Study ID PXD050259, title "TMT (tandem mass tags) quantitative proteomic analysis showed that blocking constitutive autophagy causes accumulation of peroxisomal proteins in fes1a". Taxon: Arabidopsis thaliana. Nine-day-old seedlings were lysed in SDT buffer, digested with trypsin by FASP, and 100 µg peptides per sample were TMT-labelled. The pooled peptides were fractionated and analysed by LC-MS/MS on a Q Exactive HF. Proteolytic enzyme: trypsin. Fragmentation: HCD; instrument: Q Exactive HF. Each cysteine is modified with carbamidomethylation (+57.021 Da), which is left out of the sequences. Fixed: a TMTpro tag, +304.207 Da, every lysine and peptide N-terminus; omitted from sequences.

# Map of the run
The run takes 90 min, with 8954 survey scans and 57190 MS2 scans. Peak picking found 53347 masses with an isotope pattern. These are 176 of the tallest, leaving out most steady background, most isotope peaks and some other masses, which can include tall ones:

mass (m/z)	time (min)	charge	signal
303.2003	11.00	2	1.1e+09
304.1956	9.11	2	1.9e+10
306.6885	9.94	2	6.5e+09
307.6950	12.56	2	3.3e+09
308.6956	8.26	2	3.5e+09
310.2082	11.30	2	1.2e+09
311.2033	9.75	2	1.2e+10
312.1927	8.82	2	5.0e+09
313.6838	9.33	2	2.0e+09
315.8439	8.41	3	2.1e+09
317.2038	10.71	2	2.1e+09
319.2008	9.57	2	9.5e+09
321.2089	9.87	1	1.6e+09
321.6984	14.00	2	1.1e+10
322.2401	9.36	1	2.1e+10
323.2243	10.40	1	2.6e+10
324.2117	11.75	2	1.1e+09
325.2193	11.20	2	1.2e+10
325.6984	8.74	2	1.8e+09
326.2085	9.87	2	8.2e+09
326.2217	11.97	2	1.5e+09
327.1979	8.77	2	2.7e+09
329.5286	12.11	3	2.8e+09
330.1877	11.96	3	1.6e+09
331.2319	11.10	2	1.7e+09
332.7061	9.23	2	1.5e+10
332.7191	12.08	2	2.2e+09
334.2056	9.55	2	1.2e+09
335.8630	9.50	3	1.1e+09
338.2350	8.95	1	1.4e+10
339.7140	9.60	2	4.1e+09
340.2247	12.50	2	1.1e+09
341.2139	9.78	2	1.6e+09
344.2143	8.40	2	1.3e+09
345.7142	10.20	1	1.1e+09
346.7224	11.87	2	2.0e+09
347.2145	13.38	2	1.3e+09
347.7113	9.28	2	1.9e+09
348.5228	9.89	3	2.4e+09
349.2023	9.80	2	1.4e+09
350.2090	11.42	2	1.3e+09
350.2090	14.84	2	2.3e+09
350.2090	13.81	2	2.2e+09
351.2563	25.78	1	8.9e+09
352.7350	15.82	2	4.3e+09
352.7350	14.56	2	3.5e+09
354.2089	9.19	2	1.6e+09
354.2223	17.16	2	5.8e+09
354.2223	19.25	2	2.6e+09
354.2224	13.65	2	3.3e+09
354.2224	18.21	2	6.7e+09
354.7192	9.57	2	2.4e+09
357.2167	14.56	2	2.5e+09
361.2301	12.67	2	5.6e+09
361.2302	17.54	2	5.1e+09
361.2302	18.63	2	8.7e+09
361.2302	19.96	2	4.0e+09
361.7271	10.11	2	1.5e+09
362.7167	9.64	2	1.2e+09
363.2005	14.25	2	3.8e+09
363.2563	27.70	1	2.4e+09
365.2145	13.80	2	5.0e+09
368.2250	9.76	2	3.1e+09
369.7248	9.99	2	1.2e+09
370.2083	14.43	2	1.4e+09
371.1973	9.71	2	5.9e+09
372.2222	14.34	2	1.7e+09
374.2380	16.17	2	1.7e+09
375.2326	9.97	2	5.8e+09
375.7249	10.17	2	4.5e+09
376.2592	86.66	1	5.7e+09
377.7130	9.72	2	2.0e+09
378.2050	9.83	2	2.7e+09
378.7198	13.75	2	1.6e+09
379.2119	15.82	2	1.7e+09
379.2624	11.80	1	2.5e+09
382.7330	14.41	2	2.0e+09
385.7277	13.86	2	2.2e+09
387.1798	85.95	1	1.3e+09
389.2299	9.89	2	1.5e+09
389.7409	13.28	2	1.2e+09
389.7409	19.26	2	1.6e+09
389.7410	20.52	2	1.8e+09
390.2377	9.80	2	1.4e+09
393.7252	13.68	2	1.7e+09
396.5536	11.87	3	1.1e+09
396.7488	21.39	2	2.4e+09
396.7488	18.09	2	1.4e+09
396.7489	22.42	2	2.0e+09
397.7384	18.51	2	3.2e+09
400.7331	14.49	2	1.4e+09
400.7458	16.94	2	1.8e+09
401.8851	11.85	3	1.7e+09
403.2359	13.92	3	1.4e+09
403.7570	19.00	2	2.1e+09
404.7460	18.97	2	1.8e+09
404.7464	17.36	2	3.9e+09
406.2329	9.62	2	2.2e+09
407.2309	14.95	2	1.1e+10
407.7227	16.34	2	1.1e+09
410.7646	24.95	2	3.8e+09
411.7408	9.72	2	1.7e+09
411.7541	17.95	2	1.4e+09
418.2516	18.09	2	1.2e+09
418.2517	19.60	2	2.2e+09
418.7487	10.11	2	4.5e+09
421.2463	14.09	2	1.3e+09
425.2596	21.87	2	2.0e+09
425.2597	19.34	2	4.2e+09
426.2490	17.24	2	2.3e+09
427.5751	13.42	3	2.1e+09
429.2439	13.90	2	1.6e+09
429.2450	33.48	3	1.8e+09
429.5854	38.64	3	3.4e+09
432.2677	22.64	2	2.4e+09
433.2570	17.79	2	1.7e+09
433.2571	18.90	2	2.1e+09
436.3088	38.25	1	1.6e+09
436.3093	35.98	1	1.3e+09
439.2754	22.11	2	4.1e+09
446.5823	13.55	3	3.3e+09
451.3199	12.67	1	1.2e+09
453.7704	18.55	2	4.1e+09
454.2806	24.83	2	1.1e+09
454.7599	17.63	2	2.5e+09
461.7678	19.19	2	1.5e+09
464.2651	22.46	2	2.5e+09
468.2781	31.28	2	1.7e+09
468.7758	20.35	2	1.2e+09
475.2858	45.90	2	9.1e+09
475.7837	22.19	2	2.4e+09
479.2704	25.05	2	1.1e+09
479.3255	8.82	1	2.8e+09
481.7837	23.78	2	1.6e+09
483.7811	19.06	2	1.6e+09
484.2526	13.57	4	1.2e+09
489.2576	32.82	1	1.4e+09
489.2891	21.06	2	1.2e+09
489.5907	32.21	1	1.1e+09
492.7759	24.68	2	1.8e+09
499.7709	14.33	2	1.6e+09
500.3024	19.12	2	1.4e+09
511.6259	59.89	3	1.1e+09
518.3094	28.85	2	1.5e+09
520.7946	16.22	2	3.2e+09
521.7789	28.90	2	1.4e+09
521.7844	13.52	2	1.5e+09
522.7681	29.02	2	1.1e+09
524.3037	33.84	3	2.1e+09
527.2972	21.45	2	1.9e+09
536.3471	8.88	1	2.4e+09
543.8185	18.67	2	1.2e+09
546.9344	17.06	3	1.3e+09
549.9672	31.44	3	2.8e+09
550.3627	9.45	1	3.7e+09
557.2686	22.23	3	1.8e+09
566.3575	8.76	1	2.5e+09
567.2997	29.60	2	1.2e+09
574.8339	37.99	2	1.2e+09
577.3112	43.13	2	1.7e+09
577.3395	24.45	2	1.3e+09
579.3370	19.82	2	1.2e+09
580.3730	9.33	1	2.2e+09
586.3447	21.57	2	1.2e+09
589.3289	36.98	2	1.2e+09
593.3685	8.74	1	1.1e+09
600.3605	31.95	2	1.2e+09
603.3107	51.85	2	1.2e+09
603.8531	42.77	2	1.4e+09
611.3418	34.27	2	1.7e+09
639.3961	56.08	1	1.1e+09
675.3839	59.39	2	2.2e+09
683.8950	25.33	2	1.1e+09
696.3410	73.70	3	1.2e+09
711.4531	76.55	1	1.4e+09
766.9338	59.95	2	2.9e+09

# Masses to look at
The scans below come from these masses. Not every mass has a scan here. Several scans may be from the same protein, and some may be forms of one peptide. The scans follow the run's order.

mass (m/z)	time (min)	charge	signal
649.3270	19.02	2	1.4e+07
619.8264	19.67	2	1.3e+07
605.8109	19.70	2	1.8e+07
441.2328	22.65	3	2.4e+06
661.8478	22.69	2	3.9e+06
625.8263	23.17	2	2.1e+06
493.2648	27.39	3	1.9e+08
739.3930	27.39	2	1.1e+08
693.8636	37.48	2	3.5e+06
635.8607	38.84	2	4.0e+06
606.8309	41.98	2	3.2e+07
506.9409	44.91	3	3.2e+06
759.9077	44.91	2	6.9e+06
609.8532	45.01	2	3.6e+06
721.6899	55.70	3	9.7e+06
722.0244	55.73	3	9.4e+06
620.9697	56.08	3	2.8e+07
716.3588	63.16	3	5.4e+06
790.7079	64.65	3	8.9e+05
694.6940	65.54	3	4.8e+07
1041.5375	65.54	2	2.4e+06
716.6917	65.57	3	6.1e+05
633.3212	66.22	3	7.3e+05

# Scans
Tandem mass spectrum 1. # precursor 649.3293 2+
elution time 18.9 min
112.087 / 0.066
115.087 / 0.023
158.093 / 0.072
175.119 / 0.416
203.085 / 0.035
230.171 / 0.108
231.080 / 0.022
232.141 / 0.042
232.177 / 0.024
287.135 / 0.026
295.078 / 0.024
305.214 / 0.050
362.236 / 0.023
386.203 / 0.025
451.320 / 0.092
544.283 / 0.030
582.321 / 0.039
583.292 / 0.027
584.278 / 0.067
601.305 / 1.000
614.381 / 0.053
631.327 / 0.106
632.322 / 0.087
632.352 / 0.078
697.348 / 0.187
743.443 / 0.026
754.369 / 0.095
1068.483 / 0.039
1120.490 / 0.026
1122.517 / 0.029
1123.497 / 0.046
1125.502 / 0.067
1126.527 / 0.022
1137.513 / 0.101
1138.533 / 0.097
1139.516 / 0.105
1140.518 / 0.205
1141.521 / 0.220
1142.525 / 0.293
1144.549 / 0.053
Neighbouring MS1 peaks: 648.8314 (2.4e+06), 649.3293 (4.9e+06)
Proposed peptide: GGYDGPSQGR (99%)
Source protein: T4O12.22 (Q9LQR7)
Peak labels:
112.087 / 0.066 imm. R-NH3
115.087 / 0.023 ?
158.093 / 0.072 y1-NH3
175.119 / 0.416 y1
203.085 / 0.035 ?
230.171 / 0.108 ?
231.080 / 0.022 ?
232.141 / 0.042 y2
232.177 / 0.024 ?
287.135 / 0.026 ?
295.078 / 0.024 ?
305.214 / 0.050 cleaved tag
362.236 / 0.023 b1
386.203 / 0.025 ?
451.320 / 0.092 ?
544.283 / 0.030 y5
582.321 / 0.039 b3
583.292 / 0.027 y6-H2O
584.278 / 0.067 y6-NH3
601.305 / 1.000 y6
614.381 / 0.053 ?
631.327 / 0.106 ?
632.322 / 0.087 ?
632.352 / 0.078 ?
697.348 / 0.187 b4
743.443 / 0.026 ?
754.369 / 0.095 b5
1068.483 / 0.039 ?
1120.490 / 0.026 ?
1122.517 / 0.029 ?
1123.497 / 0.046 ?
1125.502 / 0.067 ?
1126.527 / 0.022 ?
1137.513 / 0.101 ?
1138.533 / 0.097 ?
1139.516 / 0.105 ?
1140.518 / 0.205 ?
1141.521 / 0.220 ?
1142.525 / 0.293 ?
1144.549 / 0.053 ?

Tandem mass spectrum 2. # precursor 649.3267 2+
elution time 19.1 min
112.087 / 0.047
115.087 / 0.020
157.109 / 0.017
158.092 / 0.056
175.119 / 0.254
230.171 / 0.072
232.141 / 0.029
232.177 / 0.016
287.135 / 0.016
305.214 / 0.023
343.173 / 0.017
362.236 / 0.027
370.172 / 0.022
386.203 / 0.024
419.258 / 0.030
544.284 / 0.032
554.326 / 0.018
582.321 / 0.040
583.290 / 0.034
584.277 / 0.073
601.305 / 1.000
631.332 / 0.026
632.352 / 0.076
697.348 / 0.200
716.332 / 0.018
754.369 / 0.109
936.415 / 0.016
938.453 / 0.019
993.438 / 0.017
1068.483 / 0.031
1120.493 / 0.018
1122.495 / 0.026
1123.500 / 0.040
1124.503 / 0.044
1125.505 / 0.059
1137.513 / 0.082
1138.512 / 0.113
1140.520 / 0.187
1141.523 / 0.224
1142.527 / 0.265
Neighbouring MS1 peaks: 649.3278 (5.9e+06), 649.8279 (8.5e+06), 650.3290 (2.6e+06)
Same precursor as scan 1 and at about the same time. Shared peaks include that scan's b1, b3, b4, b5, y1, y2, y5 and y6.
Proposed peptide: GGYDGPSQGR (99%)
Source protein: T4O12.22 (Q9LQR7)
Peak labels:
112.087 / 0.047 imm. R-NH3
115.087 / 0.020 ?
157.109 / 0.017 y1-H2O
158.092 / 0.056 y1-NH3
175.119 / 0.254 y1
230.171 / 0.072 ?
232.141 / 0.029 y2
232.177 / 0.016 ?
287.135 / 0.016 ?
305.214 / 0.023 cleaved tag
343.173 / 0.017 y3-NH3
362.236 / 0.027 b1
370.172 / 0.022 int(GPSQ)
386.203 / 0.024 ?
419.258 / 0.030 b2
544.284 / 0.032 y5
554.326 / 0.018 a3
582.321 / 0.040 b3
583.290 / 0.034 y6-H2O
584.277 / 0.073 y6-NH3
601.305 / 1.000 y6
631.332 / 0.026 ?
632.352 / 0.076 ?
697.348 / 0.200 b4
716.332 / 0.018 y7
754.369 / 0.109 b5
936.415 / 0.016 y9
938.453 / 0.019 b7
993.438 / 0.017 ?
1068.483 / 0.031 ?
1120.493 / 0.018 ?
1122.495 / 0.026 ?
1123.500 / 0.040 ?
1124.503 / 0.044 ?
1125.505 / 0.059 ?
1137.513 / 0.082 ?
1138.512 / 0.113 ?
1140.520 / 0.187 ?
1141.523 / 0.224 ?
1142.527 / 0.265 ?

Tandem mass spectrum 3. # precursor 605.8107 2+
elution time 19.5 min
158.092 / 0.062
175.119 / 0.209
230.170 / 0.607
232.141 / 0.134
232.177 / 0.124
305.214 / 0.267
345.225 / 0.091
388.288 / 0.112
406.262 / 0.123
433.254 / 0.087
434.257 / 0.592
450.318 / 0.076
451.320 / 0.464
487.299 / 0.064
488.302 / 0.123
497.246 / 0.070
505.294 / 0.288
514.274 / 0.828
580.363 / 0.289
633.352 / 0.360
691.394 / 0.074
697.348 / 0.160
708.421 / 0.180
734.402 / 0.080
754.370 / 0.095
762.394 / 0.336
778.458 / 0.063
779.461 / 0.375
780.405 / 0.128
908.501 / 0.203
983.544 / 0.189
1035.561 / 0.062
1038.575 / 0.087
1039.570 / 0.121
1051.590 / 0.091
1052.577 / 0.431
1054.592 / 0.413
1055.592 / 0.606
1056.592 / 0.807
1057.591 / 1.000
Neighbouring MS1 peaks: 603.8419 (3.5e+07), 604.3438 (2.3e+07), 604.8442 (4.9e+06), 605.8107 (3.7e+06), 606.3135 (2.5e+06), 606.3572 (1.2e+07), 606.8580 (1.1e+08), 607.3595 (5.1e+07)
Proposed peptide: GGYDGPQGR (90%)
Source protein: T4O12.22 (Q9LQR7)
Peak labels:
158.092 / 0.062 y1-NH3
175.119 / 0.209 y1
230.170 / 0.607 ?
232.141 / 0.134 y2
232.177 / 0.124 ?
305.214 / 0.267 cleaved tag
345.225 / 0.091 ?
388.288 / 0.112 ?
406.262 / 0.123 ?
433.254 / 0.087 ?
434.257 / 0.592 ?
450.318 / 0.076 ?
451.320 / 0.464 ?
487.299 / 0.064 ?
488.302 / 0.123 ?
497.246 / 0.070 y5-NH3
505.294 / 0.288 ?
514.274 / 0.828 y5
580.363 / 0.289 ?
633.352 / 0.360 ?
691.394 / 0.074 ?
697.348 / 0.160 b4
708.421 / 0.180 ?
734.402 / 0.080 ?
754.370 / 0.095 b5
762.394 / 0.336 ?
778.458 / 0.063 ?
779.461 / 0.375 ?
780.405 / 0.128 ?
908.501 / 0.203 ?
983.544 / 0.189 ?
1035.561 / 0.062 ?
1038.575 / 0.087 ?
1039.570 / 0.121 ?
1051.590 / 0.091 ?
1052.577 / 0.431 ?
1054.592 / 0.413 ?
1055.592 / 0.606 ?
1056.592 / 0.807 ?
1057.591 / 1.000 ?

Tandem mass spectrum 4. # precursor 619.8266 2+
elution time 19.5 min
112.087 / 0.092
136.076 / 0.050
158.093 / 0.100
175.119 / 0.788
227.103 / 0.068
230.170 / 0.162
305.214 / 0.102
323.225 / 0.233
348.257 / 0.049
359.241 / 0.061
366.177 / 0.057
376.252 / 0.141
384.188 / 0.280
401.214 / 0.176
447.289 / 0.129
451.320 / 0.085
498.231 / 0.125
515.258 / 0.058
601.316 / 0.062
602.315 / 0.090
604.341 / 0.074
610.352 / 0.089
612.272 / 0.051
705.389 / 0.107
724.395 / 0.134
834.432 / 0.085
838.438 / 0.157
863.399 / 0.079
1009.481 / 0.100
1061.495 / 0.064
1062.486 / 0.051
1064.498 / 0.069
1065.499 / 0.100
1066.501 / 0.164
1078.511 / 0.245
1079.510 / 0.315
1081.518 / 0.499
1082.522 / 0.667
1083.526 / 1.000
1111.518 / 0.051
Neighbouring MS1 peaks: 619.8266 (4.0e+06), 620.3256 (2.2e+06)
Proposed peptide: AAYNNPER (99%)
Source protein: Probable ubiquitin receptor RAD23a (RAD23A, Q84L32) (or a close relative)
Peak labels:
112.087 / 0.092 imm. R-NH3
136.076 / 0.050 imm. Y
158.093 / 0.100 y1-NH3
175.119 / 0.788 y1
227.103 / 0.068 ?
230.170 / 0.162 ?
305.214 / 0.102 cleaved tag
323.225 / 0.233 ?
348.257 / 0.049 a1
359.241 / 0.061 ?
366.177 / 0.057 ?
376.252 / 0.141 b1
384.188 / 0.280 y3-NH3
401.214 / 0.176 y3
447.289 / 0.129 b2
451.320 / 0.085 ?
498.231 / 0.125 y4-NH3
515.258 / 0.058 y4
601.316 / 0.062 ?
602.315 / 0.090 ?
604.341 / 0.074 ?
610.352 / 0.089 b3
612.272 / 0.051 y5-NH3
705.389 / 0.107 ?
724.395 / 0.134 b4
834.432 / 0.085 ?
838.438 / 0.157 b5
863.399 / 0.079 y7
1009.481 / 0.100 ?
1061.495 / 0.064 ?
1062.486 / 0.051 ?
1064.498 / 0.069 ?
1065.499 / 0.100 ?
1066.501 / 0.164 ?
1078.511 / 0.245 ?
1079.510 / 0.315 ?
1081.518 / 0.499 ?
1082.522 / 0.667 ?
1083.526 / 1.000 ?
1111.518 / 0.051 ?

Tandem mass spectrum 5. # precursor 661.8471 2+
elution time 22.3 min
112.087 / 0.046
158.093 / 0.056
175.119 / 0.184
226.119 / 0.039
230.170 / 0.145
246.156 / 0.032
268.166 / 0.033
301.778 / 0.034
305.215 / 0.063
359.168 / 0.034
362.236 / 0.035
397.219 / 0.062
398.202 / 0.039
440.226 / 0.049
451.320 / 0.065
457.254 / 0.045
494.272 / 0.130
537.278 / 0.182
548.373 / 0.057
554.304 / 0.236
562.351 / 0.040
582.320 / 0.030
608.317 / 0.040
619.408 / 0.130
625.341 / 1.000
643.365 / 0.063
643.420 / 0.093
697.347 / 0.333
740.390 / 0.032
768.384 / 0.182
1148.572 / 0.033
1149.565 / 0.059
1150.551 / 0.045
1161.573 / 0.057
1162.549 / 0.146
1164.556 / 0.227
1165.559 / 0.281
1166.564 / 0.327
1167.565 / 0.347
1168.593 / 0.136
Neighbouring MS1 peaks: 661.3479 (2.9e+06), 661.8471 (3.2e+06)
Proposed peptide: GGYDAPPQGR selected as M+1 (99%)
Source protein: T4O12.22 (Q9LQR7)
Peak labels:
112.087 / 0.046 imm. R-NH3
158.093 / 0.056 y1-NH3
175.119 / 0.184 y1
226.119 / 0.039 int(PQ)
230.170 / 0.145 ?
246.156 / 0.032 ?
268.166 / 0.033 ?
301.778 / 0.034 ?
305.215 / 0.063 cleaved tag
359.168 / 0.034 ?
362.236 / 0.035 b1
397.219 / 0.062 ?
398.202 / 0.039 ?
440.226 / 0.049 y4-NH3
451.320 / 0.065 ?
457.254 / 0.045 y4
494.272 / 0.130 ?
537.278 / 0.182 y5-NH3
548.373 / 0.057 ?
554.304 / 0.236 y5
562.351 / 0.040 ?
582.320 / 0.030 b3
608.317 / 0.040 y6-NH3
619.408 / 0.130 ?
625.341 / 1.000 y6
643.365 / 0.063 ?
643.420 / 0.093 ?
697.347 / 0.333 b4
740.390 / 0.032 a5
768.384 / 0.182 b5
1148.572 / 0.033 ?
1149.565 / 0.059 ?
1150.551 / 0.045 ?
1161.573 / 0.057 ?
1162.549 / 0.146 ?
1164.556 / 0.227 ?
1165.559 / 0.281 ?
1166.564 / 0.327 ?
1167.565 / 0.347 ?
1168.593 / 0.136 ?

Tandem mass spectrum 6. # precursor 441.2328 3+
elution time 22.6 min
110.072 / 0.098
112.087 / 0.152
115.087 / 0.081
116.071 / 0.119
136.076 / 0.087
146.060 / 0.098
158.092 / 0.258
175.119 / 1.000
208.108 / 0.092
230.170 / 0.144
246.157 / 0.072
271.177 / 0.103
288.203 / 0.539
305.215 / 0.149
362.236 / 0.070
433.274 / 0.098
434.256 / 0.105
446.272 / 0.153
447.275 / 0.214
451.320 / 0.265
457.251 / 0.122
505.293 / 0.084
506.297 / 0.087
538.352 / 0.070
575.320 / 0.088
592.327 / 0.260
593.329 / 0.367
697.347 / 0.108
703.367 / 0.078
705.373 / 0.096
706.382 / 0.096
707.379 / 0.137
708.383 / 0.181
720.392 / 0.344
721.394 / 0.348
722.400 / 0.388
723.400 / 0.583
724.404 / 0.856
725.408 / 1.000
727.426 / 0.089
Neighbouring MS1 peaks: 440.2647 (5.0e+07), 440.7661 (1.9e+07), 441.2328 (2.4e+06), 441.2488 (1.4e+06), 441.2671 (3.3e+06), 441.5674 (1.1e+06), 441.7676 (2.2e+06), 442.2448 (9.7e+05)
Proposed peptide: GGYDAPPQGR (90%)
Source protein: T4O12.22 (Q9LQR7)
Peak labels:
110.072 / 0.098 ?
112.087 / 0.152 imm. R-NH3
115.087 / 0.081 ?
116.071 / 0.119 ?
136.076 / 0.087 imm. Y
146.060 / 0.098 ?
158.092 / 0.258 y1-NH3
175.119 / 1.000 y1
208.108 / 0.092 ?
230.170 / 0.144 ?
246.157 / 0.072 ?
271.177 / 0.103 ?
288.203 / 0.539 ?
305.215 / 0.149 cleaved tag
362.236 / 0.070 b1
433.274 / 0.098 ?
434.256 / 0.105 ?
446.272 / 0.153 ?
447.275 / 0.214 ?
451.320 / 0.265 ?
457.251 / 0.122 y4
505.293 / 0.084 ?
506.297 / 0.087 ?
538.352 / 0.070 ?
575.320 / 0.088 ?
592.327 / 0.260 ?
593.329 / 0.367 ?
697.347 / 0.108 b4
703.367 / 0.078 ?
705.373 / 0.096 ?
706.382 / 0.096 ?
707.379 / 0.137 ?
708.383 / 0.181 ?
720.392 / 0.344 ?
721.394 / 0.348 ?
722.400 / 0.388 ?
723.400 / 0.583 ?
724.404 / 0.856 ?
725.408 / 1.000 ?
727.426 / 0.089 ?

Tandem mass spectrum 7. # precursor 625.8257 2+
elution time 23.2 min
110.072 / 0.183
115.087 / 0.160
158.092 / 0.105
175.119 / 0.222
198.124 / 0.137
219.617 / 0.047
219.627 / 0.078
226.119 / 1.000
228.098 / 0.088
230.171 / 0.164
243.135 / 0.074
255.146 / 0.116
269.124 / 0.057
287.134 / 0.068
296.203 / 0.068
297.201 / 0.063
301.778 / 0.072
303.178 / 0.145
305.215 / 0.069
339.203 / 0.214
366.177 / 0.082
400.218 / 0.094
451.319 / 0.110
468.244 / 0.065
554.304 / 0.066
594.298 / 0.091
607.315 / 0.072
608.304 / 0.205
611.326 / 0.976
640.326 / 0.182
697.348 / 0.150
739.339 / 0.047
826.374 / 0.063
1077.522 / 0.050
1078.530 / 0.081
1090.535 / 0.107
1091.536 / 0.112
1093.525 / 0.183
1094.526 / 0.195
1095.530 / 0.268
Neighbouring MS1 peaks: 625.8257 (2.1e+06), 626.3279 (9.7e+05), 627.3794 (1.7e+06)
Proposed peptide: GYDGPPQGR (90%)
Source protein: T4O12.22 (Q9LQR7)
Peak labels:
110.072 / 0.183 ?
115.087 / 0.160 ?
158.092 / 0.105 y1-NH3
175.119 / 0.222 y1
198.124 / 0.137 ?
219.617 / 0.047 ?
219.627 / 0.078 ?
226.119 / 1.000 ?
228.098 / 0.088 ?
230.171 / 0.164 ?
243.135 / 0.074 ?
255.146 / 0.116 ?
269.124 / 0.057 ?
287.134 / 0.068 ?
296.203 / 0.068 ?
297.201 / 0.063 ?
301.778 / 0.072 ?
303.178 / 0.145 ?
305.215 / 0.069 cleaved tag
339.203 / 0.214 ?
366.177 / 0.082 ?
400.218 / 0.094 ?
451.319 / 0.110 ?
468.244 / 0.065 ?
554.304 / 0.066 y5
594.298 / 0.091 y6-NH3
607.315 / 0.072 ?
608.304 / 0.205 ?
611.326 / 0.976 y6
640.326 / 0.182 b3
697.348 / 0.150 b4
739.339 / 0.047 ?
826.374 / 0.063 ?
1077.522 / 0.050 ?
1078.530 / 0.081 ?
1090.535 / 0.107 ?
1091.536 / 0.112 ?
1093.525 / 0.183 ?
1094.526 / 0.195 ?
1095.530 / 0.268 ?

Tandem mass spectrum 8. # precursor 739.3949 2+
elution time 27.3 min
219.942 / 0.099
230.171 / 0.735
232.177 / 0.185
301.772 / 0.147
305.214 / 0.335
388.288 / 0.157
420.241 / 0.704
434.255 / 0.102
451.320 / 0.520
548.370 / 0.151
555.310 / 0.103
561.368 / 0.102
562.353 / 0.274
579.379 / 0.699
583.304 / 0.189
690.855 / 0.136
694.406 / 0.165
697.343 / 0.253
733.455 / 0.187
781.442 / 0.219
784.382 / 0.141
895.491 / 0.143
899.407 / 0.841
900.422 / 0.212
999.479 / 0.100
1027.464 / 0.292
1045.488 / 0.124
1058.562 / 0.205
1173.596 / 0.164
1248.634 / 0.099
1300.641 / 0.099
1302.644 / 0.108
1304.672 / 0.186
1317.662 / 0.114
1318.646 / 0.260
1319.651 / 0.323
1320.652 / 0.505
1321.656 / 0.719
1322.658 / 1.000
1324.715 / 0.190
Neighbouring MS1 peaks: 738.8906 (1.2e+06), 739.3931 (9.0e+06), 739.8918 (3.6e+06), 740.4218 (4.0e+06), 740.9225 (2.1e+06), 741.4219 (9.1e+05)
Proposed peptide: DYNSDQK (99%)
Source protein: Mitochondrial outer membrane protein porin 2 (VDAC2, Q9FJX3)
Peak labels:
219.942 / 0.099 ?
230.171 / 0.735 ?
232.177 / 0.185 ?
301.772 / 0.147 ?
305.214 / 0.335 cleaved tag
388.288 / 0.157 ?
420.241 / 0.704 b1
434.255 / 0.102 ?
451.320 / 0.520 y1
548.370 / 0.151 ?
555.310 / 0.103 a2
561.368 / 0.102 y2-H2O
562.353 / 0.274 y2-NH3
579.379 / 0.699 y2
583.304 / 0.189 b2
690.855 / 0.136 ?
694.406 / 0.165 y3
697.343 / 0.253 b3
733.455 / 0.187 ?
781.442 / 0.219 y4
784.382 / 0.141 b4
895.491 / 0.143 ?
899.407 / 0.841 b5
900.422 / 0.212 ?
999.479 / 0.100 ?
1027.464 / 0.292 b6
1045.488 / 0.124 ?
1058.562 / 0.205 ?
1173.596 / 0.164 ?
1248.634 / 0.099 ?
1300.641 / 0.099 ?
1302.644 / 0.108 ?
1304.672 / 0.186 ?
1317.662 / 0.114 ?
1318.646 / 0.260 ?
1319.651 / 0.323 ?
1320.652 / 0.505 ?
1321.656 / 0.719 ?
1322.658 / 1.000 ?
1324.715 / 0.190 ?

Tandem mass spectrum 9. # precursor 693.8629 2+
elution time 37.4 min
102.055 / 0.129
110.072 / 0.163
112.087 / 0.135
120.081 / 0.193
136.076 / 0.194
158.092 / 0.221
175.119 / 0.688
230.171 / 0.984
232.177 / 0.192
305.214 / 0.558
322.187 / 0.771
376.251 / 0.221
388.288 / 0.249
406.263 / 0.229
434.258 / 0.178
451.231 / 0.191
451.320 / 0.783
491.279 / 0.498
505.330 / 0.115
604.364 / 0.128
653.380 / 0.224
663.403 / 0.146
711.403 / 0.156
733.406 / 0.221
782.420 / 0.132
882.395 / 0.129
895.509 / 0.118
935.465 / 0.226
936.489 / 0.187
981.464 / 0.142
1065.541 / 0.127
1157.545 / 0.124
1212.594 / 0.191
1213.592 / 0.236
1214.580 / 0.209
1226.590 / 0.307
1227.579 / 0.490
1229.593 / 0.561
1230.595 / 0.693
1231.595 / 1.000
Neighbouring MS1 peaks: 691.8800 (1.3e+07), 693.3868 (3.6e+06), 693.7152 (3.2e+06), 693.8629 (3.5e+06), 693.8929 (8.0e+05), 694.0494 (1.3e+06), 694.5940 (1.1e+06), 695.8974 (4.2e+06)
Proposed peptide: TVSASGEEFR (99%)
Source protein: UDP-N-acetylglucosamine--dolichyl-phosphate N-acetylglucosaminephosphotransferase (AN1_LOCUS10645, A0A654F268)
Peak labels:
102.055 / 0.129 imm. E
110.072 / 0.163 ?
112.087 / 0.135 imm. R-NH3
120.081 / 0.193 imm. F
136.076 / 0.194 ?
158.092 / 0.221 y1-NH3
175.119 / 0.688 y1
230.171 / 0.984 ?
232.177 / 0.192 ?
305.214 / 0.558 cleaved tag
322.187 / 0.771 y2
376.251 / 0.221 ?
388.288 / 0.249 ?
406.263 / 0.229 b1
434.258 / 0.178 ?
451.231 / 0.191 y3
451.320 / 0.783 ?
491.279 / 0.498 ?
505.330 / 0.115 b2
604.364 / 0.128 ?
653.380 / 0.224 ?
663.403 / 0.146 b4
711.403 / 0.156 ?
733.406 / 0.221 ?
782.420 / 0.132 ?
882.395 / 0.129 y8
895.509 / 0.118 ?
935.465 / 0.226 ?
936.489 / 0.187 b7
981.464 / 0.142 y9
1065.541 / 0.127 b8
1157.545 / 0.124 ?
1212.594 / 0.191 ?
1213.592 / 0.236 ?
1214.580 / 0.209 ?
1226.590 / 0.307 ?
1227.579 / 0.490 ?
1229.593 / 0.561 ?
1230.595 / 0.693 ?
1231.595 / 1.000 ?

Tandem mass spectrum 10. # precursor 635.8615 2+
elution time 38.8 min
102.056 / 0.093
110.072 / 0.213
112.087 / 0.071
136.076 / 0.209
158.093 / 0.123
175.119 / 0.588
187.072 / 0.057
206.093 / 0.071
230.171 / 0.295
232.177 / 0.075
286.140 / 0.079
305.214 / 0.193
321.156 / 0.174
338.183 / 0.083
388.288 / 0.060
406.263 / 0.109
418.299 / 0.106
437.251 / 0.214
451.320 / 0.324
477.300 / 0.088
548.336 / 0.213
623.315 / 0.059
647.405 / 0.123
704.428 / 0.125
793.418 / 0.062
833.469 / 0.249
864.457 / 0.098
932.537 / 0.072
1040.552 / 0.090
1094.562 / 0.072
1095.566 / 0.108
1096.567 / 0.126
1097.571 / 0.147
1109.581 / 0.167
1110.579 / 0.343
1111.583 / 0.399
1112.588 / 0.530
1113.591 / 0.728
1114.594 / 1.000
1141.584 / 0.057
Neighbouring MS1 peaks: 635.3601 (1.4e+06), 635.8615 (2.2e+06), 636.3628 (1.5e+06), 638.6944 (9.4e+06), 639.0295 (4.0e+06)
Proposed peptide: TAAVGEVYR selected as M+1 (99%)
Source protein: Mitochondrial outer membrane protein porin 2 (VDAC2, Q9FJX3)
Peak labels:
102.056 / 0.093 imm. E
110.072 / 0.213 ?
112.087 / 0.071 imm. R-NH3
136.076 / 0.209 imm. Y
158.093 / 0.123 y1-NH3
175.119 / 0.588 y1
187.072 / 0.057 ?
206.093 / 0.071 ?
230.171 / 0.295 ?
232.177 / 0.075 ?
286.140 / 0.079 int(VGE)
305.214 / 0.193 cleaved tag
321.156 / 0.174 y2-NH3
338.183 / 0.083 y2
388.288 / 0.060 ?
406.263 / 0.109 b1
418.299 / 0.106 ?
437.251 / 0.214 y3
451.320 / 0.324 ?
477.300 / 0.088 b2
548.336 / 0.213 b3
623.315 / 0.059 y5
647.405 / 0.123 b4
704.428 / 0.125 b5
793.418 / 0.062 y7
833.469 / 0.249 b6
864.457 / 0.098 y8
932.537 / 0.072 b7
1040.552 / 0.090 ?
1094.562 / 0.072 ?
1095.566 / 0.108 ?
1096.567 / 0.126 ?
1097.571 / 0.147 ?
1109.581 / 0.167 ?
1110.579 / 0.343 ?
1111.583 / 0.399 ?
1112.588 / 0.530 ?
1113.591 / 0.728 ?
1114.594 / 1.000 ?
1141.584 / 0.057 ?

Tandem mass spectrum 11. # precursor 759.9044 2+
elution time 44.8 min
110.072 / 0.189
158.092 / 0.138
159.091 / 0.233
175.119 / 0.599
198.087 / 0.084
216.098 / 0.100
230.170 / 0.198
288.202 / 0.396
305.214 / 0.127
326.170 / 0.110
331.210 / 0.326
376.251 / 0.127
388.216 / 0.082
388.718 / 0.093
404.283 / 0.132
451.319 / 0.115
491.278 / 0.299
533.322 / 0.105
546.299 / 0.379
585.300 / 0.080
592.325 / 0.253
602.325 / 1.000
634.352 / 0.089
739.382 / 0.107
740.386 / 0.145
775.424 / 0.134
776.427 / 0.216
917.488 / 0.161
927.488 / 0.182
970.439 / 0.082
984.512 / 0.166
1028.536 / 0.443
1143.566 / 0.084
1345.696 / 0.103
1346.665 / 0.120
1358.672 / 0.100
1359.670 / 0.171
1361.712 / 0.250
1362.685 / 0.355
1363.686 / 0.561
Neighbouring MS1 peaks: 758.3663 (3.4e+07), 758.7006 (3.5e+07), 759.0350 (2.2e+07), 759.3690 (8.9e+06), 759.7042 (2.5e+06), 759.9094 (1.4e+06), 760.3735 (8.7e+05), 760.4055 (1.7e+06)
Proposed peptide: ADTPIDANEIR (99%)
Source protein: T4O12.22 (Q9LQR7)
Peak labels:
110.072 / 0.189 ?
158.092 / 0.138 y1-NH3
159.091 / 0.233 ?
175.119 / 0.599 y1
198.087 / 0.084 ?
216.098 / 0.100 ?
230.170 / 0.198 ?
288.202 / 0.396 y2
305.214 / 0.127 cleaved tag
326.170 / 0.110 int(PID)
331.210 / 0.326 ?
376.251 / 0.127 b1
388.216 / 0.082 ?
388.718 / 0.093 ?
404.283 / 0.132 ?
451.319 / 0.115 ?
491.278 / 0.299 b2
533.322 / 0.105 ?
546.299 / 0.379 ?
585.300 / 0.080 y5-NH3
592.325 / 0.253 b3
602.325 / 1.000 y5
634.352 / 0.089 ?
739.382 / 0.107 ?
740.386 / 0.145 ?
775.424 / 0.134 ?
776.427 / 0.216 ?
917.488 / 0.161 b6
927.488 / 0.182 y8
970.439 / 0.082 ?
984.512 / 0.166 ?
1028.536 / 0.443 y9
1143.566 / 0.084 y10
1345.696 / 0.103 ?
1346.665 / 0.120 ?
1358.672 / 0.100 ?
1359.670 / 0.171 ?
1361.712 / 0.250 ?
1362.685 / 0.355 ?
1363.686 / 0.561 ?

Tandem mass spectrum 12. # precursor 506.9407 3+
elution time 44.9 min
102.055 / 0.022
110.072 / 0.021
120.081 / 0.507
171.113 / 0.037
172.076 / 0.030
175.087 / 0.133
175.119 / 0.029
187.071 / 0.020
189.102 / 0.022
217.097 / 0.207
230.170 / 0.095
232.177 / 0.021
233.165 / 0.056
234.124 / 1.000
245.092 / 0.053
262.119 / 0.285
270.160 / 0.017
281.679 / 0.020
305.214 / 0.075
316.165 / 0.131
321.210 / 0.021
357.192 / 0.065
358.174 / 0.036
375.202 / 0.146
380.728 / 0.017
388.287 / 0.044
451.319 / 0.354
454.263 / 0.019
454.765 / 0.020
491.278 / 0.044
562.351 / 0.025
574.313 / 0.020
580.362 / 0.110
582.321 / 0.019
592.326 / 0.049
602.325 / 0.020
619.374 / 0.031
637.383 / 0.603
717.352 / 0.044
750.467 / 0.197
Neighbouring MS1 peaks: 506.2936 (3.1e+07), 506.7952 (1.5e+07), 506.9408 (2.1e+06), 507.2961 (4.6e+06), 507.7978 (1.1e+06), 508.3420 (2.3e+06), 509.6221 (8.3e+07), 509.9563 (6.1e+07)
Same neutral mass as scan 11, at another charge and at about the same time. Recurring here: scan 11's b2, b3, y1 and y5.
Proposed peptide: ADTPIDANEIR (90%)
Source protein: T4O12.22 (Q9LQR7)
Peak labels:
102.055 / 0.022 imm. E
110.072 / 0.021 ?
120.081 / 0.507 ?
171.113 / 0.037 ?
172.076 / 0.030 ?
175.087 / 0.133 ?
175.119 / 0.029 y1
187.071 / 0.020 ?
189.102 / 0.022 ?
217.097 / 0.207 ?
230.170 / 0.095 ?
232.177 / 0.021 ?
233.165 / 0.056 ?
234.124 / 1.000 ?
245.092 / 0.053 ?
262.119 / 0.285 ?
270.160 / 0.017 ?
281.679 / 0.020 ?
305.214 / 0.075 cleaved tag
316.165 / 0.131 ?
321.210 / 0.021 ?
357.192 / 0.065 ?
358.174 / 0.036 ?
375.202 / 0.146 ?
380.728 / 0.017 ?
388.287 / 0.044 ?
451.319 / 0.354 ?
454.263 / 0.019 ?
454.765 / 0.020 ?
491.278 / 0.044 b2
562.351 / 0.025 ?
574.313 / 0.020 b3-H2O
580.362 / 0.110 ?
582.321 / 0.019 ?
592.326 / 0.049 b3
602.325 / 0.020 y5
619.374 / 0.031 ?
637.383 / 0.603 ?
717.352 / 0.044 y6
750.467 / 0.197 ?

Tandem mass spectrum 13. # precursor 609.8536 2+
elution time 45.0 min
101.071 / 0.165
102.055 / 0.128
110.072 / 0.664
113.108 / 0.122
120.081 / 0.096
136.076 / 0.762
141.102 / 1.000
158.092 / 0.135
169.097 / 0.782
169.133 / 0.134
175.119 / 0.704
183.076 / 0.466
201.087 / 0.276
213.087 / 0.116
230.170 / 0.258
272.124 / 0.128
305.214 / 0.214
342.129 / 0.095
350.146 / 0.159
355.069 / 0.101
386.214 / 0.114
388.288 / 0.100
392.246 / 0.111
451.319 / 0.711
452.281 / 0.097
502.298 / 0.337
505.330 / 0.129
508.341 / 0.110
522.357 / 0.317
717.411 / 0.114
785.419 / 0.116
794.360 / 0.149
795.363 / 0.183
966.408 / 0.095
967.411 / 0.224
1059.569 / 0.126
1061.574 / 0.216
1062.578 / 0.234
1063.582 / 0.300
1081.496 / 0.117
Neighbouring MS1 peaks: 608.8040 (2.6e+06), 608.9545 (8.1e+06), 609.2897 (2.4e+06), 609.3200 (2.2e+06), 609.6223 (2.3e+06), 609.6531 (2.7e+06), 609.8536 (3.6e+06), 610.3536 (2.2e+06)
Proposed peptide: SIPDEVVR (90%)
Source protein: hypothetical protein (AT9943_LOCUS19614, A0A7G2FC42)
Peak labels:
101.071 / 0.165 ?
102.055 / 0.128 imm. E
110.072 / 0.664 ?
113.108 / 0.122 ?
120.081 / 0.096 ?
136.076 / 0.762 ?
141.102 / 1.000 ?
158.092 / 0.135 y1-NH3
169.097 / 0.782 ?
169.133 / 0.134 ?
175.119 / 0.704 y1
183.076 / 0.466 ?
201.087 / 0.276 ?
213.087 / 0.116 ?
230.170 / 0.258 ?
272.124 / 0.128 ?
305.214 / 0.214 cleaved tag
342.129 / 0.095 ?
350.146 / 0.159 ?
355.069 / 0.101 ?
386.214 / 0.114 ?
388.288 / 0.100 ?
392.246 / 0.111 b1
451.319 / 0.711 ?
452.281 / 0.097 ?
502.298 / 0.337 y4
505.330 / 0.129 b2
508.341 / 0.110 ?
522.357 / 0.317 ?
717.411 / 0.114 b4
785.419 / 0.116 ?
794.360 / 0.149 ?
795.363 / 0.183 ?
966.408 / 0.095 ?
967.411 / 0.224 ?
1059.569 / 0.126 ?
1061.574 / 0.216 ?
1062.578 / 0.234 ?
1063.582 / 0.300 ?
1081.496 / 0.117 ?

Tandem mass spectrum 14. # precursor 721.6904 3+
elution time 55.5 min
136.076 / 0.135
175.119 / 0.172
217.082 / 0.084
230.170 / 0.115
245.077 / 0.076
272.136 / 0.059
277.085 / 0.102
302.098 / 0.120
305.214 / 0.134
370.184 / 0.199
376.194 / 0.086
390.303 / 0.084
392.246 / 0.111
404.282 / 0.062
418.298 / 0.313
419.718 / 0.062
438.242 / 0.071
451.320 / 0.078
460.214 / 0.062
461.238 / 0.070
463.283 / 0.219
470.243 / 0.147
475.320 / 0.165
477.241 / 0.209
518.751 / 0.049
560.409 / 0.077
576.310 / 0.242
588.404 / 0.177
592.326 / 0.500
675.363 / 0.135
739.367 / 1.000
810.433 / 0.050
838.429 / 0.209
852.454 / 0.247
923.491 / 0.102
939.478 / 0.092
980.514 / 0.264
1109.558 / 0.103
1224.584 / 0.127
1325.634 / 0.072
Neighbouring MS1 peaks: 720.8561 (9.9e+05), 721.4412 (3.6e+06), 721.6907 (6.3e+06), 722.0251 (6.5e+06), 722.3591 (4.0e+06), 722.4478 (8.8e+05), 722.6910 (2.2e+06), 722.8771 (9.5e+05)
Proposed peptide: SAEM[Oxidation]VTDEGAIYVTSNR (99%)
Source protein: Photosystem II stability/assembly factor HCF136, chloroplastic (HCF136, O82660)
Peak labels:
136.076 / 0.135 imm. Y
175.119 / 0.172 y1
217.082 / 0.084 int(TD)
230.170 / 0.115 ?
245.077 / 0.076 int(DE)
272.136 / 0.059 y2-NH3
277.085 / 0.102 int(EM[Oxidation])
302.098 / 0.120 int(DEG)
305.214 / 0.134 cleaved tag
370.184 / 0.199 ?
376.194 / 0.086 y3
390.303 / 0.084 ?
392.246 / 0.111 b1
404.282 / 0.062 ?
418.298 / 0.313 ?
419.718 / 0.062 ?
438.242 / 0.071 ?
451.320 / 0.078 ?
460.214 / 0.062 y4-NH3
461.238 / 0.070 ?
463.283 / 0.219 b2
470.243 / 0.147 ?
475.320 / 0.165 ?
477.241 / 0.209 y4
518.751 / 0.049 ?
560.409 / 0.077 ?
576.310 / 0.242 y5
588.404 / 0.177 ?
592.326 / 0.500 b3
675.363 / 0.135 b4-CH4SO
739.367 / 1.000 b4
810.433 / 0.050 a5
838.429 / 0.209 b5
852.454 / 0.247 y7
923.491 / 0.102 y8
939.478 / 0.092 b6
980.514 / 0.264 y9
1109.558 / 0.103 y10
1224.584 / 0.127 y11
1325.634 / 0.072 y12

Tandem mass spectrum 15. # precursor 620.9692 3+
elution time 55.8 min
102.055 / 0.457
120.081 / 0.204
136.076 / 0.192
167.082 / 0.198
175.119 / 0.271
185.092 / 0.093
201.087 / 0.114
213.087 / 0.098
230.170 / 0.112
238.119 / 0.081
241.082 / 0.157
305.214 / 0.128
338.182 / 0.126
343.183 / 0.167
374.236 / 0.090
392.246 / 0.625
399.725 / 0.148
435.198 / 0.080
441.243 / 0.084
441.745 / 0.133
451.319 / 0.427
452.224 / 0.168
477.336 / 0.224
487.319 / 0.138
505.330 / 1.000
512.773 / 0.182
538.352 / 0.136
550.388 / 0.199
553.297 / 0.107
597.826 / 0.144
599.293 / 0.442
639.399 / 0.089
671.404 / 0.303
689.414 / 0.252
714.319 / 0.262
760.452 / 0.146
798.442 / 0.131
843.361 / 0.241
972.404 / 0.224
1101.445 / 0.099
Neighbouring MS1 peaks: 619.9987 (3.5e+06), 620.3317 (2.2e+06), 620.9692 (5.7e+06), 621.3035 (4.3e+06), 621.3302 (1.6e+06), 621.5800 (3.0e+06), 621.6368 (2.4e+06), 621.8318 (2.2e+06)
Proposed peptide: SIPSAEEEDFNYR (99%)
Source protein: Photosystem II stability/assembly factor HCF136, chloroplastic (HCF136, O82660)
Peak labels:
102.055 / 0.457 imm. E
120.081 / 0.204 imm. F
136.076 / 0.192 imm. Y
167.082 / 0.198 int(PS-H2O)
175.119 / 0.271 y1
185.092 / 0.093 int(PS)
201.087 / 0.114 int(AE)
213.087 / 0.098 ?
230.170 / 0.112 ?
238.119 / 0.081 ?
241.082 / 0.157 ?
305.214 / 0.128 cleaved tag
338.182 / 0.126 y2
343.183 / 0.167 ?
374.236 / 0.090 ?
392.246 / 0.625 b1
399.725 / 0.148 ?
435.198 / 0.080 y3-NH3
441.243 / 0.084 ?
441.745 / 0.133 ?
451.319 / 0.427 ?
452.224 / 0.168 y3
477.336 / 0.224 a2
487.319 / 0.138 b2-H2O
505.330 / 1.000 b2
512.773 / 0.182 ?
538.352 / 0.136 ?
550.388 / 0.199 ?
553.297 / 0.107 ?
597.826 / 0.144 ?
599.293 / 0.442 y4
639.399 / 0.089 ?
671.404 / 0.303 b4-H2O
689.414 / 0.252 b4
714.319 / 0.262 y5
760.452 / 0.146 b5
798.442 / 0.131 ?
843.361 / 0.241 y6
972.404 / 0.224 y7
1101.445 / 0.099 y8

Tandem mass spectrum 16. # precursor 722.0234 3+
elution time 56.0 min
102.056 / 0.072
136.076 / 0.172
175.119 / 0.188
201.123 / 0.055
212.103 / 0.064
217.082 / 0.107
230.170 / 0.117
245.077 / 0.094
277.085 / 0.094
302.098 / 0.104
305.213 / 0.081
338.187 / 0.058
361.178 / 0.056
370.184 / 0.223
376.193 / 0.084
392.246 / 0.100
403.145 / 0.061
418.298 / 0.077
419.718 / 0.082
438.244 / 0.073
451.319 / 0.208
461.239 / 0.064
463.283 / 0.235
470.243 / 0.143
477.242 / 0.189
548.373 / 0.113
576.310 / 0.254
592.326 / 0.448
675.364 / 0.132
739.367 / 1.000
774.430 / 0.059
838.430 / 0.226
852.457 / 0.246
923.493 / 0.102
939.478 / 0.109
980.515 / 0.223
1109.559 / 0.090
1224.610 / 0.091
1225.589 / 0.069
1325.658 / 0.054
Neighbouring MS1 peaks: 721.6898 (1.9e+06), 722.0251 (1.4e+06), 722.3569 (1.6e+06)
Proposed peptide: SAEM[Oxidation]VTDEGAIYVTSNR selected as M+1 (98%)
Source protein: Photosystem II stability/assembly factor HCF136, chloroplastic (HCF136, O82660)
Peak labels:
102.056 / 0.072 imm. E
136.076 / 0.172 imm. Y
175.119 / 0.188 y1
201.123 / 0.055 int(VT)
212.103 / 0.064 ?
217.082 / 0.107 int(TD)
230.170 / 0.117 ?
245.077 / 0.094 int(DE)
277.085 / 0.094 int(EM[Oxidation])
302.098 / 0.104 int(DEG)
305.213 / 0.081 cleaved tag
338.187 / 0.058 ?
361.178 / 0.056 ?
370.184 / 0.223 ?
376.193 / 0.084 y3
392.246 / 0.100 b1
403.145 / 0.061 int(TDEG)
418.298 / 0.077 ?
419.718 / 0.082 ?
438.244 / 0.073 ?
451.319 / 0.208 ?
461.239 / 0.064 ?
463.283 / 0.235 b2
470.243 / 0.143 ?
477.242 / 0.189 y4
548.373 / 0.113 ?
576.310 / 0.254 y5
592.326 / 0.448 b3
675.364 / 0.132 b4-CH4SO
739.367 / 1.000 b4
774.430 / 0.059 b5-CH4SO
838.430 / 0.226 b5
852.457 / 0.246 y7
923.493 / 0.102 y8
939.478 / 0.109 b6
980.515 / 0.223 y9
1109.559 / 0.090 y10
1224.610 / 0.091 ?
1225.589 / 0.069 ?
1325.658 / 0.054 ?

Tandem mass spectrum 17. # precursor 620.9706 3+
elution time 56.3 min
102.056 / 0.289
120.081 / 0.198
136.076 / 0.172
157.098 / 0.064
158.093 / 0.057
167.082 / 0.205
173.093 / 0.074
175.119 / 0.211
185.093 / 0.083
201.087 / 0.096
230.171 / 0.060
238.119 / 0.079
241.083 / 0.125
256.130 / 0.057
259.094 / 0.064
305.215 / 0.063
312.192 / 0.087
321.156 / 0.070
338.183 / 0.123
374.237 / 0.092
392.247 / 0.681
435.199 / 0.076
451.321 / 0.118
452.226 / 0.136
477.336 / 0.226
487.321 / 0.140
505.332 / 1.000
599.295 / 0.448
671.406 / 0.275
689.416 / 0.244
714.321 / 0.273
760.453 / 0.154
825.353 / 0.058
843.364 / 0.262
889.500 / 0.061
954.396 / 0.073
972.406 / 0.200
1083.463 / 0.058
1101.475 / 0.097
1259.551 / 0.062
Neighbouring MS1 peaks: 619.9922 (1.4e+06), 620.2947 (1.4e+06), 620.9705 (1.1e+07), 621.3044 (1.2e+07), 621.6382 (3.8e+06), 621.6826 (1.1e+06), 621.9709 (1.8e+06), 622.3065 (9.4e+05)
Same precursor as scan 15. Recurring here: scan 15's b5, y1, y2, y3, y4, y5, y6 and y7.
Proposed peptide: SIPSAEEEDFNYR (99%)
Source protein: Photosystem II stability/assembly factor HCF136, chloroplastic (HCF136, O82660)
Peak labels:
102.056 / 0.289 imm. E
120.081 / 0.198 imm. F
136.076 / 0.172 imm. Y
157.098 / 0.064 int(PS-CO)
158.093 / 0.057 y1-NH3
167.082 / 0.205 int(PS-H2O)
173.093 / 0.074 int(AE-CO)
175.119 / 0.211 y1
185.093 / 0.083 int(PS)
201.087 / 0.096 int(AE)
230.171 / 0.060 ?
238.119 / 0.079 int(PSA-H2O)
241.083 / 0.125 int(EE-H2O)
256.130 / 0.057 int(PSA)
259.094 / 0.064 int(EE)
305.215 / 0.063 cleaved tag
312.192 / 0.087 ?
321.156 / 0.070 y2-NH3
338.183 / 0.123 y2
374.237 / 0.092 ?
392.247 / 0.681 b1
435.199 / 0.076 y3-NH3
451.321 / 0.118 ?
452.226 / 0.136 y3
477.336 / 0.226 a2
487.321 / 0.140 b2-H2O
505.332 / 1.000 b2
599.295 / 0.448 y4
671.406 / 0.275 b4-H2O
689.416 / 0.244 b4
714.321 / 0.273 y5
760.453 / 0.154 b5
825.353 / 0.058 y6-H2O
843.364 / 0.262 y6
889.500 / 0.061 b6
954.396 / 0.073 y7-H2O
972.406 / 0.200 y7
1083.463 / 0.058 ?
1101.475 / 0.097 ?
1259.551 / 0.062 ?

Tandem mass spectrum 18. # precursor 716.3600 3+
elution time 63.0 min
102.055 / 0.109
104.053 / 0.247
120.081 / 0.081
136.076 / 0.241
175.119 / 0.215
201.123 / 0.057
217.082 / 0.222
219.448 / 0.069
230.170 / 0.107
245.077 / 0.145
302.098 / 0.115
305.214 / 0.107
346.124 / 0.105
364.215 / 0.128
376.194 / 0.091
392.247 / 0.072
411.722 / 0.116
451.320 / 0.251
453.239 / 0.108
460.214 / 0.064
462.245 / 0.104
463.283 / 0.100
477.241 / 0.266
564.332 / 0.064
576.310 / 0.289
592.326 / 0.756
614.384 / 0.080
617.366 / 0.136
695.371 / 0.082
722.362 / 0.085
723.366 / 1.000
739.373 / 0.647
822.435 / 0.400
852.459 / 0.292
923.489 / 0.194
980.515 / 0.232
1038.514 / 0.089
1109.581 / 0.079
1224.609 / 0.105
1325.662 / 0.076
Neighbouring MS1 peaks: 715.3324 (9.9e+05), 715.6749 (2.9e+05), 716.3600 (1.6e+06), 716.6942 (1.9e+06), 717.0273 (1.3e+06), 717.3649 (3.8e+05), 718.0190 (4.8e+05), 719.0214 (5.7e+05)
Compared with scan 14, the neutral mass is about 15.99 Da lighter. Recurring here: that scan's b2, b3, y1, y3, y4, y5, y7 and y9. Moved by the same mass: that scan's b4 to 723.366, b5 to 822.435, b6 to 923.489.
Proposed peptide: SAEMVTDEGAIYVTSNR (99%)
Source protein: Photosystem II stability/assembly factor HCF136, chloroplastic (HCF136, O82660)
Peak labels:
102.055 / 0.109 imm. E
104.053 / 0.247 imm. M
120.081 / 0.081 ?
136.076 / 0.241 imm. Y
175.119 / 0.215 y1
201.123 / 0.057 int(VT)
217.082 / 0.222 int(TD)
219.448 / 0.069 ?
230.170 / 0.107 ?
245.077 / 0.145 int(DE)
302.098 / 0.115 int(DEG)
305.214 / 0.107 cleaved tag
346.124 / 0.105 int(TDE)
364.215 / 0.128 ?
376.194 / 0.091 y3
392.247 / 0.072 b1
411.722 / 0.116 ?
451.320 / 0.251 ?
453.239 / 0.108 ?
460.214 / 0.064 y4-NH3
462.245 / 0.104 ?
463.283 / 0.100 b2
477.241 / 0.266 y4
564.332 / 0.064 a3
576.310 / 0.289 y5
592.326 / 0.756 b3
614.384 / 0.080 ?
617.366 / 0.136 ?
695.371 / 0.082 a4
722.362 / 0.085 ?
723.366 / 1.000 b4
739.373 / 0.647 y6
822.435 / 0.400 b5
852.459 / 0.292 y7
923.489 / 0.194 b6
980.515 / 0.232 y9
1038.514 / 0.089 b7
1109.581 / 0.079 ?
1224.609 / 0.105 ?
1325.662 / 0.076 ?

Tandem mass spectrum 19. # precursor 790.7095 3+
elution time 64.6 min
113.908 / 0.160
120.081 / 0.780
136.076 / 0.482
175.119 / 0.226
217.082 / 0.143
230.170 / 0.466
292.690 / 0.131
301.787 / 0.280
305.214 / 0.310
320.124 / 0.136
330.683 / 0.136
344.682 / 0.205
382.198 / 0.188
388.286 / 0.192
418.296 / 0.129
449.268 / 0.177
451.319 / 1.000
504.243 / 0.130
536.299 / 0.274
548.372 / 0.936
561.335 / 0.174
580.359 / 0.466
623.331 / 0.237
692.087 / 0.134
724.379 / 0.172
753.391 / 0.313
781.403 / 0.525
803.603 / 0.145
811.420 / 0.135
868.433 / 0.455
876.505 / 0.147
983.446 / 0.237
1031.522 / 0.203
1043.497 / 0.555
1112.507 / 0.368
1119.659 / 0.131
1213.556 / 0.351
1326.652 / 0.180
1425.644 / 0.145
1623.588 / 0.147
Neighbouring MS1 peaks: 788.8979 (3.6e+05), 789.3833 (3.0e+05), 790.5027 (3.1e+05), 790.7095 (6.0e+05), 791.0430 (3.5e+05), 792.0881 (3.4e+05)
Proposed peptide: GSSSTGFDLTEDDTNYISR selected as M+1 (99%)
Source protein: Transmembrane protein (DUF616) (EMB2756, F4HV06)
Peak labels:
113.908 / 0.160 ?
120.081 / 0.780 imm. F
136.076 / 0.482 imm. Y
175.119 / 0.226 y1
217.082 / 0.143 int(DT)
230.170 / 0.466 ?
292.690 / 0.131 ?
301.787 / 0.280 ?
305.214 / 0.310 cleaved tag
320.124 / 0.136 int(GFD)
330.683 / 0.136 ?
344.682 / 0.205 ?
382.198 / 0.188 ?
388.286 / 0.192 ?
418.296 / 0.129 ?
449.268 / 0.177 b2
451.319 / 1.000 ?
504.243 / 0.130 ?
536.299 / 0.274 b3
548.372 / 0.936 ?
561.335 / 0.174 ?
580.359 / 0.466 ?
623.331 / 0.237 b4
692.087 / 0.134 ?
724.379 / 0.172 b5
753.391 / 0.313 y6
781.403 / 0.525 b6
803.603 / 0.145 ?
811.420 / 0.135 ?
868.433 / 0.455 ?
876.505 / 0.147 ?
983.446 / 0.237 y8
1031.522 / 0.203 ?
1043.497 / 0.555 b8
1112.507 / 0.368 ?
1119.659 / 0.131 ?
1213.556 / 0.351 ?
1326.652 / 0.180 ?
1425.644 / 0.145 ?
1623.588 / 0.147 ?

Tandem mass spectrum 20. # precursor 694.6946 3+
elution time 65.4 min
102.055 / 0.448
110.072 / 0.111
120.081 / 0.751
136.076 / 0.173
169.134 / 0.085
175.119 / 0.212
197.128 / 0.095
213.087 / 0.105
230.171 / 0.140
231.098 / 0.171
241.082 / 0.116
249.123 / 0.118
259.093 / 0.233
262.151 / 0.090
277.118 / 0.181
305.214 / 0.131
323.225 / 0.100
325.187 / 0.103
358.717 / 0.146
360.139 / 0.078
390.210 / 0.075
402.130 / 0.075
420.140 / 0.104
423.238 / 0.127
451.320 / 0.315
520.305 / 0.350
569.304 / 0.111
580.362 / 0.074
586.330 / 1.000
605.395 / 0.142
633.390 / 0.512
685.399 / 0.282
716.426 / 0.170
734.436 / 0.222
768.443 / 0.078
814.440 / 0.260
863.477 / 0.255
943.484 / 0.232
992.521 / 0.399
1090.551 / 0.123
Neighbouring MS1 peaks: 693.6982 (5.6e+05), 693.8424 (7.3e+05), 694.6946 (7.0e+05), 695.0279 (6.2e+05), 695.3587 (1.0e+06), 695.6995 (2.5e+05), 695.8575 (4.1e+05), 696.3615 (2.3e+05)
Proposed peptide: GTGITEEFEEVPVQSR (99%)
Source protein: Photosystem II stability/assembly factor HCF136, chloroplastic (HCF136, O82660)
Peak labels:
102.055 / 0.448 imm. E
110.072 / 0.111 ?
120.081 / 0.751 imm. F
136.076 / 0.173 ?
169.134 / 0.085 int(VP-CO)
175.119 / 0.212 y1
197.128 / 0.095 int(VP)
213.087 / 0.105 int(TE-H2O)
230.171 / 0.140 ?
231.098 / 0.171 int(TE)
241.082 / 0.116 int(EE-H2O)
249.123 / 0.118 int(EF-CO)
259.093 / 0.233 int(EE)
262.151 / 0.090 y2
277.118 / 0.181 int(EF)
305.214 / 0.131 cleaved tag
323.225 / 0.100 ?
325.187 / 0.103 int(PVQ)
358.717 / 0.146 ?
360.139 / 0.078 int(TEE)
390.210 / 0.075 y3
402.130 / 0.075 ?
420.140 / 0.104 ?
423.238 / 0.127 ?
451.320 / 0.315 ?
520.305 / 0.350 b3
569.304 / 0.111 y5-NH3
580.362 / 0.074 ?
586.330 / 1.000 y5
605.395 / 0.142 a4
633.390 / 0.512 b4
685.399 / 0.282 y6
716.426 / 0.170 b5-H2O
734.436 / 0.222 b5
768.443 / 0.078 ?
814.440 / 0.260 y7
863.477 / 0.255 b6
943.484 / 0.232 y8
992.521 / 0.399 b7
1090.551 / 0.123 y9

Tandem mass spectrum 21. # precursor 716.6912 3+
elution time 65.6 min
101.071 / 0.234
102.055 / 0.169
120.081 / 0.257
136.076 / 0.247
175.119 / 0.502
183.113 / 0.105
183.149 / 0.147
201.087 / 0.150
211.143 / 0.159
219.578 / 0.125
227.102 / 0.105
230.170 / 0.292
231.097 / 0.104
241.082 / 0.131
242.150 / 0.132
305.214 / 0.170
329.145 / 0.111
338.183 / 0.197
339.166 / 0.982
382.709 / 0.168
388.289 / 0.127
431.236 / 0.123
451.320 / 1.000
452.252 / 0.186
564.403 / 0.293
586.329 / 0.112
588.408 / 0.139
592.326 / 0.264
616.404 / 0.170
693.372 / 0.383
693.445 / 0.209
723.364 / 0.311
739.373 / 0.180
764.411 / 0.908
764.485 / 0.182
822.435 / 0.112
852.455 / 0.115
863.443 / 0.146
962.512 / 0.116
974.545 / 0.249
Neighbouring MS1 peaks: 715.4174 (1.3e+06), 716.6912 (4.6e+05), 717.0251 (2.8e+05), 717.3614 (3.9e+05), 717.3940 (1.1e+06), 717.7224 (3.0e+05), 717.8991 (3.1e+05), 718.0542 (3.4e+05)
Proposed peptide: SAEMVTDEGAIYVTSNR selected as M+1 (85%) / anything else (15%)
Source protein: Photosystem II stability/assembly factor HCF136, chloroplastic (HCF136, O82660)
Peak labels:
101.071 / 0.234 ?
102.055 / 0.169 imm. E
120.081 / 0.257 ?
136.076 / 0.247 imm. Y
175.119 / 0.502 y1
183.113 / 0.105 ?
183.149 / 0.147 ?
201.087 / 0.150 ?
211.143 / 0.159 ?
219.578 / 0.125 ?
227.102 / 0.105 ?
230.170 / 0.292 ?
231.097 / 0.104 ?
241.082 / 0.131 ?
242.150 / 0.132 ?
305.214 / 0.170 cleaved tag
329.145 / 0.111 ?
338.183 / 0.197 ?
339.166 / 0.982 ?
382.709 / 0.168 ?
388.289 / 0.127 ?
431.236 / 0.123 ?
451.320 / 1.000 ?
452.252 / 0.186 ?
564.403 / 0.293 ?
586.329 / 0.112 ?
588.408 / 0.139 ?
592.326 / 0.264 b3
616.404 / 0.170 ?
693.372 / 0.383 ?
693.445 / 0.209 ?
723.364 / 0.311 b4
739.373 / 0.180 y6
764.411 / 0.908 ?
764.485 / 0.182 ?
822.435 / 0.112 b5
852.455 / 0.115 y7
863.443 / 0.146 ?
962.512 / 0.116 y9-H2O
974.545 / 0.249 ?

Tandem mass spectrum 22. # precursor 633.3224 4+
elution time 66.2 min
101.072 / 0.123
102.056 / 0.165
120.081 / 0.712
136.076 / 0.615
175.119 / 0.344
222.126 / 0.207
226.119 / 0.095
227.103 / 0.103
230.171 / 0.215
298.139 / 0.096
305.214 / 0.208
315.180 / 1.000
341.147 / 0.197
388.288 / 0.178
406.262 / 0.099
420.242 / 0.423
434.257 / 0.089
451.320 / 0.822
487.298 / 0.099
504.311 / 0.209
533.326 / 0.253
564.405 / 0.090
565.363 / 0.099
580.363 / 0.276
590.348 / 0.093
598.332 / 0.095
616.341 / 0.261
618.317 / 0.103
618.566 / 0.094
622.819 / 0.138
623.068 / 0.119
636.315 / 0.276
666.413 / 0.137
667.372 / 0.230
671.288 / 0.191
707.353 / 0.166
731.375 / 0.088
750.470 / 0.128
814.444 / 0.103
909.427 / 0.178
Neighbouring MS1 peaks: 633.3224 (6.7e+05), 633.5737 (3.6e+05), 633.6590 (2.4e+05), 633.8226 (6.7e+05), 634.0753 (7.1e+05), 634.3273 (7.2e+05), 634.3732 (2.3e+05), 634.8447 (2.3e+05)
Proposed peptide: no reliable match

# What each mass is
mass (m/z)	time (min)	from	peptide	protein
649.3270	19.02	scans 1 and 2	GGYDGPSQGR	T4O12.22 (Q9LQR7)
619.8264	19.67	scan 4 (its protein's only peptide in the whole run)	AAYNNPER	RAD23A (or a close relative) (rests on one peptide)
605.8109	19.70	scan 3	GGYDGPQGR	T4O12.22 (Q9LQR7)
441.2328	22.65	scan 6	GGYDAPPQGR	T4O12.22 (Q9LQR7)
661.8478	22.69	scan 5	GGYDAPPQGR selected as M+1	T4O12.22 (Q9LQR7)
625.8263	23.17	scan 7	GYDGPPQGR	T4O12.22 (Q9LQR7)
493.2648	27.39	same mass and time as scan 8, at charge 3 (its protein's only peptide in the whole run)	DYNSDQK	VDAC2 (rests on one peptide)
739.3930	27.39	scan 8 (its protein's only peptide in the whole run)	DYNSDQK	VDAC2 (rests on one peptide)
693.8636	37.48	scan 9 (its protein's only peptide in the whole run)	TVSASGEEFR	UDP-N-acetylglucosamine--dolichyl-phosphate N-acetylglucosaminephosphotransferase (A0A654F268) (rests on one peptide)
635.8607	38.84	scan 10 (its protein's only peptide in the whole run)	TAAVGEVYR selected as M+1	VDAC2 (rests on one peptide)
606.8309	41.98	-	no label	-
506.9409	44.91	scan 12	ADTPIDANEIR	T4O12.22 (Q9LQR7)
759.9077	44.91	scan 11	ADTPIDANEIR	T4O12.22 (Q9LQR7)
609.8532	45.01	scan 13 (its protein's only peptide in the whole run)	SIPDEVVR	hypothetical protein (A0A7G2FC42) (rests on one peptide)
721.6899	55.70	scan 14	SAEM[Oxidation]VTDEGAIYVTSNR	HCF136
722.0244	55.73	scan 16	SAEM[Oxidation]VTDEGAIYVTSNR selected as M+1	HCF136
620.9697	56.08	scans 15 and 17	SIPSAEEEDFNYR	HCF136
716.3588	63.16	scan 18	SAEMVTDEGAIYVTSNR	HCF136
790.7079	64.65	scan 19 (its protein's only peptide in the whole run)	GSSSTGFDLTEDDTNYISR selected as M+1	Transmembrane protein (DUF616) (F4HV06) (rests on one peptide)
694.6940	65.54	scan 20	GTGITEEFEEVPVQSR	HCF136
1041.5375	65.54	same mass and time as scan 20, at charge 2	GTGITEEFEEVPVQSR	HCF136
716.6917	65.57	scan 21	SAEMVTDEGAIYVTSNR selected as M+1	HCF136
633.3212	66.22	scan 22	no label	-

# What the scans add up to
- Scans 1, 2, 3, 5, 6, 7, 11 and 12: 5 peptides of T4O12.22 (Q9LQR7). These scans cover residues 12-22, 257-275 and 286-304 of its 369 residues.
- Scans 8 and 10: 2 peptides of Mitochondrial outer membrane protein porin 2 (VDAC2, Q9FJX3). These scans cover residues 22-28 and 196-204 of its 276 residues.
- Scans 14, 15, 16, 17, 18, 20 and 21: 3 peptides of Photosystem II stability/assembly factor HCF136, chloroplastic (HCF136, O82660). These scans cover residues 134-146, 199-215 and 316-331 of its 403 residues.